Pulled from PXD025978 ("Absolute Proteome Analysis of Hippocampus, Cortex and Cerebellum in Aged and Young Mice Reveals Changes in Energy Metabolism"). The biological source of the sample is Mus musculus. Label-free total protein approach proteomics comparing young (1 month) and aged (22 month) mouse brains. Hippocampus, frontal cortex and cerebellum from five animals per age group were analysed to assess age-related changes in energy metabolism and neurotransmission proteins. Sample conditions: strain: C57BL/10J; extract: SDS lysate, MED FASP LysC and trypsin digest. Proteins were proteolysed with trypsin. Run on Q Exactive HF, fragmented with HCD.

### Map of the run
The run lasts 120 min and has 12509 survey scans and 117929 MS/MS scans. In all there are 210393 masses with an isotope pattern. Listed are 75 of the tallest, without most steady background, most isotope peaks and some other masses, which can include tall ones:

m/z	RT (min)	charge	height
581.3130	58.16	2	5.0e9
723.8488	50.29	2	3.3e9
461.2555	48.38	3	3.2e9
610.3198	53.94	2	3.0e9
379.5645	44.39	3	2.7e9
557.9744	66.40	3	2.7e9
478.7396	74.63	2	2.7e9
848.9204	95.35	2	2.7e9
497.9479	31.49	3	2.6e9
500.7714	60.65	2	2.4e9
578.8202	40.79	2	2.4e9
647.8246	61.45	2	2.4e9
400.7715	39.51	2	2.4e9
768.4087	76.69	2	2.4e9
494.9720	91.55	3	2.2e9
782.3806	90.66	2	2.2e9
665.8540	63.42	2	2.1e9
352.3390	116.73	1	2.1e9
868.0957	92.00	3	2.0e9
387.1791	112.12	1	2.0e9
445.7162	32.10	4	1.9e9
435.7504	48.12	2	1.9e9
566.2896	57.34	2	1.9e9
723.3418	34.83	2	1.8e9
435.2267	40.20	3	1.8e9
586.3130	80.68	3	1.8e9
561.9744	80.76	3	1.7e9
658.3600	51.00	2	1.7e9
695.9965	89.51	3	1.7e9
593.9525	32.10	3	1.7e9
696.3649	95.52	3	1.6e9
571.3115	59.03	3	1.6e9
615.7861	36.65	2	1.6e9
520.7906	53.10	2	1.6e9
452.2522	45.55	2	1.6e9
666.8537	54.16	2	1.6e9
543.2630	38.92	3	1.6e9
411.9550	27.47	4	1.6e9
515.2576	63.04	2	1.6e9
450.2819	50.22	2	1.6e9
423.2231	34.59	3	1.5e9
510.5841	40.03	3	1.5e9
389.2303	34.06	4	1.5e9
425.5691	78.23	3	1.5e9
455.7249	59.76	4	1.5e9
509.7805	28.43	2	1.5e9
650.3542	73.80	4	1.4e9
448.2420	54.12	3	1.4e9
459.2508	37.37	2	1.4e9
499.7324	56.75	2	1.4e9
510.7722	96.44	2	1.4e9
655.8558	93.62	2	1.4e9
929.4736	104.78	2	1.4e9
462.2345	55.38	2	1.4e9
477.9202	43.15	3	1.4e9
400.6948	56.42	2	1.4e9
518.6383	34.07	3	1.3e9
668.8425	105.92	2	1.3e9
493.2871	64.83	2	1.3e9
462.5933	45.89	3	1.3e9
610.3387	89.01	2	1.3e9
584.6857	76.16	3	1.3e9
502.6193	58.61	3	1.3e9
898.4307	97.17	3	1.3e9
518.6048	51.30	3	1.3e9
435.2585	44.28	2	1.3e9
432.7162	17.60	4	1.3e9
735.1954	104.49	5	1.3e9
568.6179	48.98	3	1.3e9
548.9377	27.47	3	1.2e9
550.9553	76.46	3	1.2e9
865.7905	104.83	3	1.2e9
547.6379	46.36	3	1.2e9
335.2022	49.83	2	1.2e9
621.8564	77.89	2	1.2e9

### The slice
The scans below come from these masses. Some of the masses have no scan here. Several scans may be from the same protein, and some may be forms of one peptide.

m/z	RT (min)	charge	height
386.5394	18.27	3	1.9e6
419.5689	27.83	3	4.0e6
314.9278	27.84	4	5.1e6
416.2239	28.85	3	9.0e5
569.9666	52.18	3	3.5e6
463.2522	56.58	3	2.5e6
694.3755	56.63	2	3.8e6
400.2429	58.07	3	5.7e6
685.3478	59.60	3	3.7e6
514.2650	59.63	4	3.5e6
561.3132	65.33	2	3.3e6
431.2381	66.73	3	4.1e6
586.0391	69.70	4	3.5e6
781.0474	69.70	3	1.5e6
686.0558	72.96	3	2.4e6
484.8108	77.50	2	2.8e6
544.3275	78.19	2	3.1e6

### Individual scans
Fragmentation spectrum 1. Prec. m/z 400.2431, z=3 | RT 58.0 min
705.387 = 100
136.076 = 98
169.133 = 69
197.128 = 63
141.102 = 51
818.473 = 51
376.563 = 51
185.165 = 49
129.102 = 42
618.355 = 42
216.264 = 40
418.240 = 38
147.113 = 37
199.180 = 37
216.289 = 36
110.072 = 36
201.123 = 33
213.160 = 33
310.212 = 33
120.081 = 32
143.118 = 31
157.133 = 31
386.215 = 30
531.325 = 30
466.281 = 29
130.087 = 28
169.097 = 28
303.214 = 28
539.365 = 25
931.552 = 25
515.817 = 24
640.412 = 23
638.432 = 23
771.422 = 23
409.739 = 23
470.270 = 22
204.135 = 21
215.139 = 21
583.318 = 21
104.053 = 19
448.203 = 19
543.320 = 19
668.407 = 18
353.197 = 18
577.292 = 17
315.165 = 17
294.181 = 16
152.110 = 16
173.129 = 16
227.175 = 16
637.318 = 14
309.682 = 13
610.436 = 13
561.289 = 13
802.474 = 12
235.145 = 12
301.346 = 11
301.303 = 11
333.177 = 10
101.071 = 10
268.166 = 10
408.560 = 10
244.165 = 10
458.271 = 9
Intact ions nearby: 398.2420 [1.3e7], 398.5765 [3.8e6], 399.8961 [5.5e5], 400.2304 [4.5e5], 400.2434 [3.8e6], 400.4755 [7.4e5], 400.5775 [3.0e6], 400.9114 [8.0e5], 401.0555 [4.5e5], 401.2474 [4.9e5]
Identified fragments: 147.11 y1 | 303.21 y2 | 152.11 y2++ | 418.24 y3 | 531.33 y4 | 618.36 y5 | 309.68 y5++ | 705.39 y6 | 353.20 y6++ | 818.47 y7 | 409.74 y7++ | 931.55 y8 | 466.28 y8++ | 515.82 y9++ | 376.56 y10+++ | 169.10 b2 | 268.17 b3 | 129.10 y1-H2O | 130.09 y1-NH3 | 141.10 a2 | 310.21 PVL internal
Plausible peptides:
* APVLLSSLDRK [99%]
From: Prostaglandin F2 receptor negative regulator (Ptgfrn, Q9WV91)

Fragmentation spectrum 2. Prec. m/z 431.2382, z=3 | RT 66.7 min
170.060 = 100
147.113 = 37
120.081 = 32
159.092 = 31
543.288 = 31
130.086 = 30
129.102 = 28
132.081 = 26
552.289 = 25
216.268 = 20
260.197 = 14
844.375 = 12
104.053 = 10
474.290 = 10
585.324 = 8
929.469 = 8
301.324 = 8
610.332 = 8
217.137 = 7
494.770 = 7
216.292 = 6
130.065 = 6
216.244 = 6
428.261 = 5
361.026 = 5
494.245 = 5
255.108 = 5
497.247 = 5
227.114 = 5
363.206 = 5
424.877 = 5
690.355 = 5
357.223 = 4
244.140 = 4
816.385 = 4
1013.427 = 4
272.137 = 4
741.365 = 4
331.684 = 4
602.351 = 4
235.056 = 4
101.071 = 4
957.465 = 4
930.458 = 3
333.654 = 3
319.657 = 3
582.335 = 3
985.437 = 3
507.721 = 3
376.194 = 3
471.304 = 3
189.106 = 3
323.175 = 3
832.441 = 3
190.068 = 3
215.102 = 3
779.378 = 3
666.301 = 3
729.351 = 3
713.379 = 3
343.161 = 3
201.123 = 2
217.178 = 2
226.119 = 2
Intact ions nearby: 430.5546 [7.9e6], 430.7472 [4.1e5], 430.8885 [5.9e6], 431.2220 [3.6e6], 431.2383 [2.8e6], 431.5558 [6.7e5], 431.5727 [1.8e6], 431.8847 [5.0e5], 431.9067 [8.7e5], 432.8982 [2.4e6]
Identified fragments: 147.11 y1 | 260.20 y2 | 474.29 y4 | 602.35 y5 | 244.14 b2 | 357.22 b3 | 428.26 b4 | 543.29 b5 | 690.36 b6 | 129.10 y1-H2O | 130.09 y1-NH3 | 585.32 y5-NH3 | 227.11 b2-NH3 | 343.16 QDV internal | 101.07 imm(Q) | 120.08 imm(F)
Plausible peptides:
* SRIADFQDVLK [99%]
From: TBC1 domain family member 13 (Tbc1d13, Q8R3D1)

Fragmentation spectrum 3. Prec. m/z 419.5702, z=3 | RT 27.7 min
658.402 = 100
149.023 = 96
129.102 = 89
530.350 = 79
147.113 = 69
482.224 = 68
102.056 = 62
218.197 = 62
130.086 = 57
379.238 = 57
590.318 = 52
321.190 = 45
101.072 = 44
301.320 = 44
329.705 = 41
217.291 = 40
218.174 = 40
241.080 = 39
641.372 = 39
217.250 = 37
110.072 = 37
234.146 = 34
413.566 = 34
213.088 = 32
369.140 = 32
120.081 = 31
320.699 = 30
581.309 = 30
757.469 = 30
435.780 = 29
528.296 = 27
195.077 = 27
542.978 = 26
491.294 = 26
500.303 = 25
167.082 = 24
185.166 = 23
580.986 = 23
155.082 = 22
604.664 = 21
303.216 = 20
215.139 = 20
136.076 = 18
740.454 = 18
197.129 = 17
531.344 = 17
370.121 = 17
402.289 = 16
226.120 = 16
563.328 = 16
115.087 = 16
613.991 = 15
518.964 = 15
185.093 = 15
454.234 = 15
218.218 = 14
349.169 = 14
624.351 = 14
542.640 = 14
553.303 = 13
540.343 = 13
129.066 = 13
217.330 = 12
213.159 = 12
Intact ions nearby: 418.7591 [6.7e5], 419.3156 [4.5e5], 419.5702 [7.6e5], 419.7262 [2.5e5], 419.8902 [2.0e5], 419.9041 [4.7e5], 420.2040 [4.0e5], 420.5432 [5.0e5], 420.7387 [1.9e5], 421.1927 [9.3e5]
Identified fragments: 147.11 y1 | 303.22 y2 | 402.29 y3 | 530.35 y4 | 658.40 y5 | 329.71 y5++ | 757.47 y6 | 379.24 y6++ | 435.78 y7++ | 500.30 y8++ | 129.10 y1-H2O | 130.09 y1-NH3 | 641.37 y5-NH3 | 321.19 y5-NH3++ | 740.45 y6-NH3 | 491.29 y8-H2O++ | 241.08 b2-NH3 | 369.14 b3-H2O | 370.12 b3-NH3 | 482.22 b4-H2O | 101.07 a1 | 413.57 parent-H2O+++ | 185.17 LV-CO internal | 213.16 LV internal | 102.06 imm(E)
Plausible peptides:
* QEELVQQVRK [99%]
From: Methyl-CpG-binding domain protein 3 (Mbd3, Q9Z2D8)

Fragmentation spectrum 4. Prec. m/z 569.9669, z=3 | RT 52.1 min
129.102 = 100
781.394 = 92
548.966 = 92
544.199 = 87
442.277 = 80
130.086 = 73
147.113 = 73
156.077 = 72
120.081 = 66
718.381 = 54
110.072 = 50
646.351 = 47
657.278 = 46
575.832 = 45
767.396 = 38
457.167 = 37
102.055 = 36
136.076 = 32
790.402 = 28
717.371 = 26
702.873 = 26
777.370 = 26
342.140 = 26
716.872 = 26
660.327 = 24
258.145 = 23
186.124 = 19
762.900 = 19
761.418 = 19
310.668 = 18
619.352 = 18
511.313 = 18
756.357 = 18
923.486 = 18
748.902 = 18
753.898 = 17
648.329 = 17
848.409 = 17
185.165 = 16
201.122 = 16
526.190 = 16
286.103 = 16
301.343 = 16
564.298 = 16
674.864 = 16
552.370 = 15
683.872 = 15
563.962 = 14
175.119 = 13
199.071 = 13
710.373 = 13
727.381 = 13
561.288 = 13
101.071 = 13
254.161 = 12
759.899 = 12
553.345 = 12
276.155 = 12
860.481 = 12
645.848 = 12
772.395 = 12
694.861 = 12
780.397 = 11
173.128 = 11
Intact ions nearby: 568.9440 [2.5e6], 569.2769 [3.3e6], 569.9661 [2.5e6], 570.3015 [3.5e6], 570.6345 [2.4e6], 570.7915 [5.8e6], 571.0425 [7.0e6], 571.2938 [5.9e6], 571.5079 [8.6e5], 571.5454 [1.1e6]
Identified fragments: 147.11 y1 | 276.16 y2 | 761.42 y6 | 860.48 y7 | 645.85 y11++ | 648.33 b5 | 777.37 b6 | 848.41 b7 | 660.33 b11++ | 716.87 b12++ | 781.39 b13++ | 129.10 y1-H2O | 130.09 y1-NH3 | 258.15 y2-H2O | 772.40 b13-H2O++ | 563.96 parent-H2O+++ | 564.30 parent-NH3+++ | 102.06 imm(E) | 120.08 imm(F) | 717.37 b12++ M+1
Plausible peptides:
* FNRMVEAVDRTIEK [99%]
From: Protein ZNF365 (Znf365, Q8BG89)
Apparently also in the isolation window: KVPRLPATSAESESAVISDGEH [z=4] - 156.08 y1 | 342.14 y3 | 457.17 y4 | 544.20 y5 | 756.36 y7

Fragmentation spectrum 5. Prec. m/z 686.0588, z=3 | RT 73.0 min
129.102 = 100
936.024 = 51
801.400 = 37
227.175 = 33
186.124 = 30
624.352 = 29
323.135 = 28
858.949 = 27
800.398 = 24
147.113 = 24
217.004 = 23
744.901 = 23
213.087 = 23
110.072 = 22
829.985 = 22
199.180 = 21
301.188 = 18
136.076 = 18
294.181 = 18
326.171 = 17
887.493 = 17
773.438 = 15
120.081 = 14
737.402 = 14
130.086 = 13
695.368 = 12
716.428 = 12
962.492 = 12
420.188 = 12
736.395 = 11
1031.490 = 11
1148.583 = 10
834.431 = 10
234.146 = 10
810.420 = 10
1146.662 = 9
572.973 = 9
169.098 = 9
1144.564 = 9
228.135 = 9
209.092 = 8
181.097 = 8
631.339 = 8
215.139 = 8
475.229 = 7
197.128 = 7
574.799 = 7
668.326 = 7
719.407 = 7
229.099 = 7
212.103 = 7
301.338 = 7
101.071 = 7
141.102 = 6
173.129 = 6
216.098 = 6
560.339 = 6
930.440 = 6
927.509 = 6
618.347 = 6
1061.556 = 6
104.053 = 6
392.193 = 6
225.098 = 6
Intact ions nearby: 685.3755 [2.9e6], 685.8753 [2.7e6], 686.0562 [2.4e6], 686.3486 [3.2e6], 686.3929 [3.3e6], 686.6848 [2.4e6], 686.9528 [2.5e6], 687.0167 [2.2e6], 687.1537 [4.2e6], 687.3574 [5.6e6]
Identified fragments: 147.11 y1 | 294.18 y2 | 1146.66 y10 | 773.44 y14++ | 829.99 y15++ | 887.49 y16++ | 936.02 y17++ | 624.35 y17+++ | 186.12 b2 | 129.10 y1-H2O | 130.09 y1-NH3 | 927.51 y17-NH3++ | 169.10 b2-NH3 | 326.17 PDL internal | 101.07 imm(Q) | 120.08 imm(F)
Plausible peptides:
* GKPDLNTALPVRQTASIFK [90%]
From: Methyl-CpG-binding domain protein 3 (Mbd3, Q9Z2D8)
Apparently also in the isolation window: EPNPMVQLSVQDVTRESK [z=3] - 234.15 y2 | 719.41 y6 | 834.43 y7 | 962.49 y8 | 1061.56 y9

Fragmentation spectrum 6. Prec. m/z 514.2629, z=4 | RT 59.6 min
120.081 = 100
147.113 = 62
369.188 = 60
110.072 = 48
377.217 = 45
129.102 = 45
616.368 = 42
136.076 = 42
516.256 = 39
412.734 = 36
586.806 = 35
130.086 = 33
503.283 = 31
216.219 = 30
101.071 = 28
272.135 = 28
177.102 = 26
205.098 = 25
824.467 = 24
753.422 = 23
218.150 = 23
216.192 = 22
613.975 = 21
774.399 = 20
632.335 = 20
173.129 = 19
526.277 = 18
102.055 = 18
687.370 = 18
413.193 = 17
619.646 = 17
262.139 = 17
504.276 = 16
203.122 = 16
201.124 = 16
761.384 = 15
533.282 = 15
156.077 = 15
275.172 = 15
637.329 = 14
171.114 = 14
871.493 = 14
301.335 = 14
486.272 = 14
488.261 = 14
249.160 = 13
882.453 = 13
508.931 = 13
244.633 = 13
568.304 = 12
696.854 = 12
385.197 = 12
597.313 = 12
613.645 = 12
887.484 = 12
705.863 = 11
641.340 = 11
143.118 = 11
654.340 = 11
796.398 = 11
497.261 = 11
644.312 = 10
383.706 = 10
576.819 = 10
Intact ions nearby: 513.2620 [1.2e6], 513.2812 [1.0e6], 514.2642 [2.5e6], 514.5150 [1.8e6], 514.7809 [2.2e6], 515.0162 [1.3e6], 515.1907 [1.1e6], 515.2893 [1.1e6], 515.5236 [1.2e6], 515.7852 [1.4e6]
Identified fragments: 147.11 y1 | 218.15 y2 | 687.37 y7 | 774.40 y8 | 887.48 y9 | 641.34 y13++ | 705.86 y14++ | 272.14 b2 | 369.19 b3 | 516.26 b4 | 644.31 b5 | 129.10 y1-H2O | 130.09 y1-NH3 | 201.12 y2-NH3 | 632.34 y13-H2O++ | 696.85 y14-H2O++ | 761.38 y15-NH3++ | 488.26 a4 | 101.07 imm(Q) | 102.06 imm(E) | 110.07 imm(H) | 120.08 imm(F)
Plausible peptides:
* RDPFQESGLHLSPTAAEAK [99%]
From: Na(+)/H(+) exchange regulatory cofactor NHE-RF2 (Nherf2, Q9JHL1)

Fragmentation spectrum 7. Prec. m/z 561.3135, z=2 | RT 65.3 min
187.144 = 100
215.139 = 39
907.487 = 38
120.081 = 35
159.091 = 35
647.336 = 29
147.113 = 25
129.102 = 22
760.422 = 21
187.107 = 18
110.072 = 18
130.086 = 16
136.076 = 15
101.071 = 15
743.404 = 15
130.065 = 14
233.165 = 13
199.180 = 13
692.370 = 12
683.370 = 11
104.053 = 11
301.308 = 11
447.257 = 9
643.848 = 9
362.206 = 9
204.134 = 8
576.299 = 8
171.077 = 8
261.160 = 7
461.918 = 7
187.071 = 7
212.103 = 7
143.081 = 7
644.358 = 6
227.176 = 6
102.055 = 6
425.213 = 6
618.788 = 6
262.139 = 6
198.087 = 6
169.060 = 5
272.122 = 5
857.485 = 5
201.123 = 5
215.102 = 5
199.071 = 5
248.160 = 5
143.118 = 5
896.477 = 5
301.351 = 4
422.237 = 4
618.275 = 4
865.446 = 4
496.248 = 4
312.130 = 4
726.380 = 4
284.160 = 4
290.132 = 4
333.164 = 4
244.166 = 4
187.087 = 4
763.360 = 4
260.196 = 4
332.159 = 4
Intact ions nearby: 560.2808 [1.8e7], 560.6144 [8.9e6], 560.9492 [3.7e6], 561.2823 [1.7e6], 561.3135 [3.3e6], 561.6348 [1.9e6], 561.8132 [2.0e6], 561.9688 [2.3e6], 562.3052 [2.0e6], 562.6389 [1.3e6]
Identified fragments: 147.11 y1 | 447.26 y4 | 576.30 y5 | 647.34 y6 | 760.42 y7 | 907.49 y8 | 215.14 b2 | 362.21 b3 | 129.10 y1-H2O | 130.09 y1-NH3 | 187.14 a2 | 187.11 SV internal | 233.17 LF-CO internal | 261.16 LF internal | 102.06 imm(E) | 120.08 imm(F)
Plausible peptides:
* TLFLAENSVK [99%]
From: Protein sidekick-2 (Sdk2, Q6V4S5)

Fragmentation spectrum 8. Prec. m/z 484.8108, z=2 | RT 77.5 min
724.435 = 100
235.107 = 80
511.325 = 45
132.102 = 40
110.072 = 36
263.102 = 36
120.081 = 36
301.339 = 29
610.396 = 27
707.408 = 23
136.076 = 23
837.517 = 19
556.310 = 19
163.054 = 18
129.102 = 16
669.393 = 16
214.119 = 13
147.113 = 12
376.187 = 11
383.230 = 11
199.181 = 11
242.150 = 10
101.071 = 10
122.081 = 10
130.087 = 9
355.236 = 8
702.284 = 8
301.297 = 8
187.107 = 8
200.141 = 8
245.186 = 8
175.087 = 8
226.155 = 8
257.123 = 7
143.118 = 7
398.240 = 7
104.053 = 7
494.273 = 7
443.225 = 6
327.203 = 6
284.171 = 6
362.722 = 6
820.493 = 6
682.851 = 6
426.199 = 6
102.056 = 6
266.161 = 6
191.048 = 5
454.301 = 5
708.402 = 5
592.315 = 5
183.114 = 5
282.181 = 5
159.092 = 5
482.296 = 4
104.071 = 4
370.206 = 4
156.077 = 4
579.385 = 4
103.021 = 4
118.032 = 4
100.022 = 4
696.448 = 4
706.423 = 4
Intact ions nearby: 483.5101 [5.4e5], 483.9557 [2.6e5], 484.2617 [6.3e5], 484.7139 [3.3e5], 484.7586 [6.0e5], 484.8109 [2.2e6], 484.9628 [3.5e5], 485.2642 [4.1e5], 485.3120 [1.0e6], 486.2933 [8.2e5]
Identified fragments: 132.10 y1 | 245.19 y2 | 226.16 b2 | 327.20 b3 | 398.24 b4 | 511.33 b5 | 610.40 b6 | 724.44 b7 | 362.72 b7++ | 837.52 b8 | 706.42 b7-H2O | 707.41 b7-NH3 | 820.49 b8-NH3 | 383.23 PTAI internal | 482.30 PTAIV internal
Plausible peptides:
* KPTAIVNII [99%]
From: Protein ZNF365 (Znf365, Q8BG89)

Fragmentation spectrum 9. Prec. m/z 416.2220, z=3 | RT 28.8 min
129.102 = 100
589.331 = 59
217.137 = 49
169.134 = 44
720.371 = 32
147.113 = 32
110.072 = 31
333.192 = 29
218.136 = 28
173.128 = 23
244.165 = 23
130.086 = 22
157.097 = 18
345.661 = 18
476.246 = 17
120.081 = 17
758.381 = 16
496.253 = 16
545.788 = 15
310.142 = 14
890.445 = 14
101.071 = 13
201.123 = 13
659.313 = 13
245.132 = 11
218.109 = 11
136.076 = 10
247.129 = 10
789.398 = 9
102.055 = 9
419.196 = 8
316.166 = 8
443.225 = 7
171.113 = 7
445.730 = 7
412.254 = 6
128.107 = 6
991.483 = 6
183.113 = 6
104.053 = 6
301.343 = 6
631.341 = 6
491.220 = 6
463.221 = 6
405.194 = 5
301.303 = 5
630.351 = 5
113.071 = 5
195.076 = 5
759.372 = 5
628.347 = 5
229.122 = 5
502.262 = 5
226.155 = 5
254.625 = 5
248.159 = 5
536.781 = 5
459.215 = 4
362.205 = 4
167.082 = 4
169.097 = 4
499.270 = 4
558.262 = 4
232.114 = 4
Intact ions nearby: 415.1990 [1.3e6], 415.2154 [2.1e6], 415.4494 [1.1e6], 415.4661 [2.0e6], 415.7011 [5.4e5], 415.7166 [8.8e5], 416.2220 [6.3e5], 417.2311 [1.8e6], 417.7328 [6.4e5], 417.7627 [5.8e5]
Identified fragments: 147.11 y1 | 333.19 y2 | 789.40 y6 | 890.45 y7 | 445.73 y7++ | 991.48 y8 | 496.25 y8++ | 545.79 y9++ | 157.10 b2 | 130.09 y1-NH3 | 316.17 y2-NH3 | 536.78 y9-H2O++ | 129.10 a2 | 101.07 imm(Q)
Plausible peptides:
* GVVTTGQRDWK [99%]
From: Prostaglandin F2 receptor negative regulator (Ptgfrn, Q9WV91)

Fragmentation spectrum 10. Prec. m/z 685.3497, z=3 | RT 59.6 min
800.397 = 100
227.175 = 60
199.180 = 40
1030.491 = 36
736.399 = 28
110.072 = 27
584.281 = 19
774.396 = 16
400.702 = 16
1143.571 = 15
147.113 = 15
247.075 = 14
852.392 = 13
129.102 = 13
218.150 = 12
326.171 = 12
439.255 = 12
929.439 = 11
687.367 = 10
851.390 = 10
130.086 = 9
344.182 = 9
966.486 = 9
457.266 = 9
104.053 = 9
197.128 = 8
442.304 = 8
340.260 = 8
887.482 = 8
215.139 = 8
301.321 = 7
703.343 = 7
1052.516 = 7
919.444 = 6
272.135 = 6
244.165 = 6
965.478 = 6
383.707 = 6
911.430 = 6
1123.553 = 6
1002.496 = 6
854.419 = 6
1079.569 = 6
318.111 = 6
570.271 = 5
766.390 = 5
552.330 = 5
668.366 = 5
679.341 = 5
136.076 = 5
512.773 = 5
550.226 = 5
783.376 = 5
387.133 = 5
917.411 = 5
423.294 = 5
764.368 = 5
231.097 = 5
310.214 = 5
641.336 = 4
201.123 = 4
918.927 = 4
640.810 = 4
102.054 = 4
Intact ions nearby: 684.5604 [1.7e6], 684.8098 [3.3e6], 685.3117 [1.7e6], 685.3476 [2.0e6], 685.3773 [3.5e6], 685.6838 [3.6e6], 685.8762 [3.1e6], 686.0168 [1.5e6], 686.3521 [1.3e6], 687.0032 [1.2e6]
Same neutral mass as scan 6, at another charge and at about the same time. Recurring here: that scan's b2, y1, y2, y7, y8, y9 and y13++.
Identified fragments: 147.11 y1 | 218.15 y2 | 687.37 y7 | 344.18 y7++ | 774.40 y8 | 887.48 y9 | 512.77 y10++ | 641.34 y13++ | 272.14 b2 | 917.41 b8 | 1030.49 b9 | 584.28 b10++ | 640.81 b11++ | 783.38 b14++ | 854.42 b16++ | 129.10 y1-H2O | 130.09 y1-NH3 | 201.12 y2-NH3 | 1002.50 a9 | 679.34 parent-H2O+++ | 102.05 imm(E) | 110.07 imm(H)
Plausible peptides:
* RDPFQESGLHLSPTAAEAK [99%]
From: Na(+)/H(+) exchange regulatory cofactor NHE-RF2 (Nherf2, Q9JHL1)

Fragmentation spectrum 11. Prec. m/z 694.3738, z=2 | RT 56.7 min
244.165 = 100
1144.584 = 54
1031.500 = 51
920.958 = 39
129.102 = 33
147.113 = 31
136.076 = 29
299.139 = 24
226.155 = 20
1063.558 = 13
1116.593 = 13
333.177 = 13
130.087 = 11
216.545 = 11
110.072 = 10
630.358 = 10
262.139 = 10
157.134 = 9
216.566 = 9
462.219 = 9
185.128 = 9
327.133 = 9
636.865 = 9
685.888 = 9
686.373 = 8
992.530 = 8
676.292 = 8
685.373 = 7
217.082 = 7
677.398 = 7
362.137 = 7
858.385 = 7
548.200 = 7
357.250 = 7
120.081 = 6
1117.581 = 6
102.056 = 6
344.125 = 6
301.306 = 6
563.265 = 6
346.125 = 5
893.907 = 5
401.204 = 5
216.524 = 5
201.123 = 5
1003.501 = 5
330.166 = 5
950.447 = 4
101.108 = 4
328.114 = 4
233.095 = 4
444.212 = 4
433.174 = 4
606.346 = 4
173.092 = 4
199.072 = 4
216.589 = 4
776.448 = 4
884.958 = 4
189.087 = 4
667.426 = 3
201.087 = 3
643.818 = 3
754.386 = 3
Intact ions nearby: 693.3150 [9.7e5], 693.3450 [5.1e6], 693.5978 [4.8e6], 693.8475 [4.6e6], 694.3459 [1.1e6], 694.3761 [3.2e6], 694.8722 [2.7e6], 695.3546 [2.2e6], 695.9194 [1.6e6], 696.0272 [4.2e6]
Identified fragments: 147.11 y1 | 244.17 y2 | 357.25 y3 | 636.87 y11++ | 217.08 b2 | 346.13 b3 | 1031.50 b9 | 1144.58 b10 | 129.10 y1-H2O | 130.09 y1-NH3 | 226.16 y2-H2O | 199.07 b2-H2O | 328.11 b3-H2O | 189.09 a2 | 1003.50 a9 | 1116.59 a10 | 685.37 parent-H2O++ | 330.17 SEL internal | 101.11 imm(K) | 102.06 imm(E)
Plausible peptides:
* DTELLRSSELPK [99%]
From: Protein ZNF365 (Znf365, Q8BG89)

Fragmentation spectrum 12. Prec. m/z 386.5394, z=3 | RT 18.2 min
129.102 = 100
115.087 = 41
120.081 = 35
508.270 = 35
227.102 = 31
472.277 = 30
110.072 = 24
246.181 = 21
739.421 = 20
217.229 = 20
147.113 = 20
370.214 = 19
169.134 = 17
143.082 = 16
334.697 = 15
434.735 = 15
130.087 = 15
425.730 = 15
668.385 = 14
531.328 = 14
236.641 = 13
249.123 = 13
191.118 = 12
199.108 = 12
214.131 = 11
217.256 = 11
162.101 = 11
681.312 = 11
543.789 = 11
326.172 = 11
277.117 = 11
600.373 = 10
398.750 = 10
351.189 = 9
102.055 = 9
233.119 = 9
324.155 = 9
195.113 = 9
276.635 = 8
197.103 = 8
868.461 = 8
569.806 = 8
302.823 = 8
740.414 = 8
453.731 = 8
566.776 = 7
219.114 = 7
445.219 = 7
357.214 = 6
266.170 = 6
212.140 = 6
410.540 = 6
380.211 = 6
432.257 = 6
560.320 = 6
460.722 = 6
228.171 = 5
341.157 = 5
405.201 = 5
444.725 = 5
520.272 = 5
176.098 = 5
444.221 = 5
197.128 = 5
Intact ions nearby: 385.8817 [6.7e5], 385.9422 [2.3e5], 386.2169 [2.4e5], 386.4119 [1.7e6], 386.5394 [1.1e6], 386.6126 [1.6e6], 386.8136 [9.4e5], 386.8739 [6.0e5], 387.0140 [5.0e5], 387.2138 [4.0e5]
Identified fragments: 147.11 y1 | 432.26 y3 | 531.33 y4 | 266.17 y4++ | 668.39 y5 | 334.70 y5++ | 739.42 y6 | 370.21 y6++ | 868.46 y7 | 434.74 y7++ | 508.27 y8++ | 543.79 y9++ | 143.08 b2 | 129.10 y1-H2O | 130.09 y1-NH3 | 425.73 y7-H2O++ | 115.09 a2 | 102.06 imm(E) | 110.07 imm(H) | 120.08 imm(F)
Plausible peptides:
* AAFEAHVREK [99%]
From: Protein ZNF365 (Znf365, Q8BG89)

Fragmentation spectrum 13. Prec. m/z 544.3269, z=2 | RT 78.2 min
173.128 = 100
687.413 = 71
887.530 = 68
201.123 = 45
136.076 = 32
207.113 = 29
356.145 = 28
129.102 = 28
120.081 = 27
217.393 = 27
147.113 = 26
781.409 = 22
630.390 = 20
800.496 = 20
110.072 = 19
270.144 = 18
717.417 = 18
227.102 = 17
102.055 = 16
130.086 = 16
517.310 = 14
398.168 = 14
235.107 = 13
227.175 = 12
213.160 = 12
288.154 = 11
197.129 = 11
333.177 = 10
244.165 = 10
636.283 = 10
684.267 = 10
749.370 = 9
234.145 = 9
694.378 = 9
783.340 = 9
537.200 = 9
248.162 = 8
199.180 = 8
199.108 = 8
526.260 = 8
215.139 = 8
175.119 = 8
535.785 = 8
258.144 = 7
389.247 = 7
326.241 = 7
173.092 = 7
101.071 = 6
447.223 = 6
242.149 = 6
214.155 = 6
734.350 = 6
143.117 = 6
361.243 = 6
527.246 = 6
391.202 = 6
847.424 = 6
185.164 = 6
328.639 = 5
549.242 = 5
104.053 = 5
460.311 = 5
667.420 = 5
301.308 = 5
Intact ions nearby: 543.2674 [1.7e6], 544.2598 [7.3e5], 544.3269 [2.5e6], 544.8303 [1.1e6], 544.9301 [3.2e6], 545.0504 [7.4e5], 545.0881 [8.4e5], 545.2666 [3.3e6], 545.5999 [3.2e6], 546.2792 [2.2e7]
Identified fragments: 175.12 y1 | 389.25 y3 | 517.31 y4 | 630.39 y5 | 687.41 y6 | 800.50 y7 | 887.53 y8 | 201.12 b2 | 288.15 b3 | 270.14 b3-H2O | 173.13 a2 | 258.14 SLG internal | 101.07 imm(Q)
Plausible peptides:
* SLSLGLQTLR [99%]
From: Nuclear receptor-interacting protein 3 (Nrip3, Q9JJR9)
Apparently also in the isolation window: SFYPEEVSSM(+15.99)VLTK [z=3] - 147.11 y1 | 235.11 b2 | 248.16 y2 | 361.24 y3 | 398.17 b3 | 460.31 y4 | 694.38 y6 | 781.41 y7

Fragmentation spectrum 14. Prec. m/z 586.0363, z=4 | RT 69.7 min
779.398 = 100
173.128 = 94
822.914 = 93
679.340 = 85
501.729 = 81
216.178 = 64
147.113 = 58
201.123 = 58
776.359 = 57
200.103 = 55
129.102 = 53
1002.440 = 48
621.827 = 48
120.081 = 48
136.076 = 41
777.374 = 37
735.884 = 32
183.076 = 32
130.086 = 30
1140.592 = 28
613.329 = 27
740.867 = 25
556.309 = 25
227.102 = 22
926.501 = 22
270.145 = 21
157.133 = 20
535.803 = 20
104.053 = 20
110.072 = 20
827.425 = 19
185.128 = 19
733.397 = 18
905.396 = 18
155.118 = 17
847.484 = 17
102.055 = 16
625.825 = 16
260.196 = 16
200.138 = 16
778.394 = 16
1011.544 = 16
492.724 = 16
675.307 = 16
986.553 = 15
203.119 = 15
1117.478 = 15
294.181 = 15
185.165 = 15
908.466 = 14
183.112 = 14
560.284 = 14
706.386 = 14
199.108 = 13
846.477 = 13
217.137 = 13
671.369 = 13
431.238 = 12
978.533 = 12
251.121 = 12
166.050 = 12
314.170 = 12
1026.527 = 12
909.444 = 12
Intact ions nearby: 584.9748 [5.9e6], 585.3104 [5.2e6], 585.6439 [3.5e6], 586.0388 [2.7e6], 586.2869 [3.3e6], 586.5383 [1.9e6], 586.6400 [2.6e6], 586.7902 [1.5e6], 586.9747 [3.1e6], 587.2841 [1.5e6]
Identified fragments: 147.11 y1 | 294.18 y2 | 431.24 y3 | 560.28 y4 | 675.31 y5 | 776.36 y6 | 905.40 y7 | 1002.44 y8 | 501.73 y8++ | 1117.48 y9 | 200.10 b2 | 1026.53 b9 | 129.10 y1-H2O | 130.09 y1-NH3 | 492.72 y8-H2O++ | 183.08 b2-NH3 | 314.17 VVD internal | 102.06 imm(E) | 110.07 imm(H) | 120.08 imm(F)
Plausible peptides:
* AQEDEARLLVVDPETDEHFK [99%]
From: Na(+)/H(+) exchange regulatory cofactor NHE-RF2 (Nherf2, Q9JHL1)
Apparently also in the isolation window: SLYRNVLMYGPPGTGK [z=3] - 201.12 b2 | 556.31 y6 | 613.33 y7 | 733.40 b6 | 846.48 b7 | 1140.59 b9

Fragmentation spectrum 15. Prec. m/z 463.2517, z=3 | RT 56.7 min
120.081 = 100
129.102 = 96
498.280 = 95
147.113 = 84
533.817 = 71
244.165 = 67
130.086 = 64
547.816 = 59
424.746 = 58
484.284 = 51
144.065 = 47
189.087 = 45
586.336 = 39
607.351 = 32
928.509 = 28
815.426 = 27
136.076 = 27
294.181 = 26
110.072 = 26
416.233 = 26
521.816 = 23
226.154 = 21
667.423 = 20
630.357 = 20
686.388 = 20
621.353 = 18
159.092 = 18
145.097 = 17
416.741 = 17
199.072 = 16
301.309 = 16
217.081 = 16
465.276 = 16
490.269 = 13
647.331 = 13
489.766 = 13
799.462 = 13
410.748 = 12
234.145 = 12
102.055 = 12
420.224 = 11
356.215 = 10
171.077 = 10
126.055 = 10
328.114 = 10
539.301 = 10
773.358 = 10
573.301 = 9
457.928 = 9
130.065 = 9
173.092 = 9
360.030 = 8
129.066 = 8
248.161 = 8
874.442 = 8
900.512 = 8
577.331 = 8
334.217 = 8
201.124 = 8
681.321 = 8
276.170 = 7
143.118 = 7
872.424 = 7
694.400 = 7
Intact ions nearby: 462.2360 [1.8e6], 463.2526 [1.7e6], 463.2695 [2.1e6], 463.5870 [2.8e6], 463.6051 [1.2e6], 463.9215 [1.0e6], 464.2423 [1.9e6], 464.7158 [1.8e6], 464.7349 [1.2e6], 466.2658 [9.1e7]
Same neutral mass as scan 11, in a different charge state and at about the same time. Shared peaks include scan 11's b2, y1 and y2.
Identified fragments: 147.11 y1 | 244.17 y2 | 465.28 y8++ | 521.82 y9++ | 586.34 y10++ | 217.08 b2 | 815.43 b7 | 129.10 y1-H2O | 130.09 y1-NH3 | 226.15 y2-H2O | 577.33 y10-H2O++ | 199.07 b2-H2O | 328.11 b3-H2O | 189.09 a2 | 356.22 ELL internal | 102.06 imm(E)
Plausible peptides:
* DTELLRSSELPK [99%]
From: Protein ZNF365 (Znf365, Q8BG89)

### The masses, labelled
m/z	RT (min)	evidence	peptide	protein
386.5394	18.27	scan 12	AAFEAHVREK	Znf365
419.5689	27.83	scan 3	QEELVQQVRK	Mbd3
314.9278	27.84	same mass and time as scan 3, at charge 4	QEELVQQVRK	Mbd3
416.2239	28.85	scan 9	GVVTTGQRDWK	Ptgfrn
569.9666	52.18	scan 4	FNRMVEAVDRTIEK	Znf365
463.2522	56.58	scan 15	DTELLRSSELPK	Znf365
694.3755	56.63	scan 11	DTELLRSSELPK	Znf365
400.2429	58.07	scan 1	APVLLSSLDRK	Ptgfrn
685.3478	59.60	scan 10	RDPFQESGLHLSPTAAEAK	Nherf2
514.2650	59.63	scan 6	RDPFQESGLHLSPTAAEAK	Nherf2
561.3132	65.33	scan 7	TLFLAENSVK	Sdk2
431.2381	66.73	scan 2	SRIADFQDVLK	Tbc1d13
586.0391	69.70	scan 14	AQEDEARLLVVDPETDEHFK	Nherf2
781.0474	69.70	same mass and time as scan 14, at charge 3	AQEDEARLLVVDPETDEHFK	Nherf2
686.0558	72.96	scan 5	GKPDLNTALPVRQTASIFK	Mbd3
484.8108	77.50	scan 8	KPTAIVNII	Znf365
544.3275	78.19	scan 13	SLSLGLQTLR	Nrip3

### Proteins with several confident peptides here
- Scans 1 and 9: 2 peptides of Prostaglandin F2 receptor negative regulator (Ptgfrn, Q9WV91). These scans cover residues 742-763 of its 879 residues.
- Scans 3 and 5: 2 peptides of Methyl-CpG-binding domain protein 3 (Mbd3, Q9Z2D8). These scans cover residues 91-109 and 228-237 of its 285 residues.
- Scans 4, 8, 11, 12 and 15: 4 peptides of Protein ZNF365 (Znf365, Q8BG89). These scans cover residues 70-81, 156-179 and 400-408 of its 408 residues.
- Scans 6, 10 and 14: 2 peptides of Na(+)/H(+) exchange regulatory cofactor NHE-RF2 (Nherf2, Q9JHL1). These scans cover residues 218-237 and 292-310 of its 337 residues.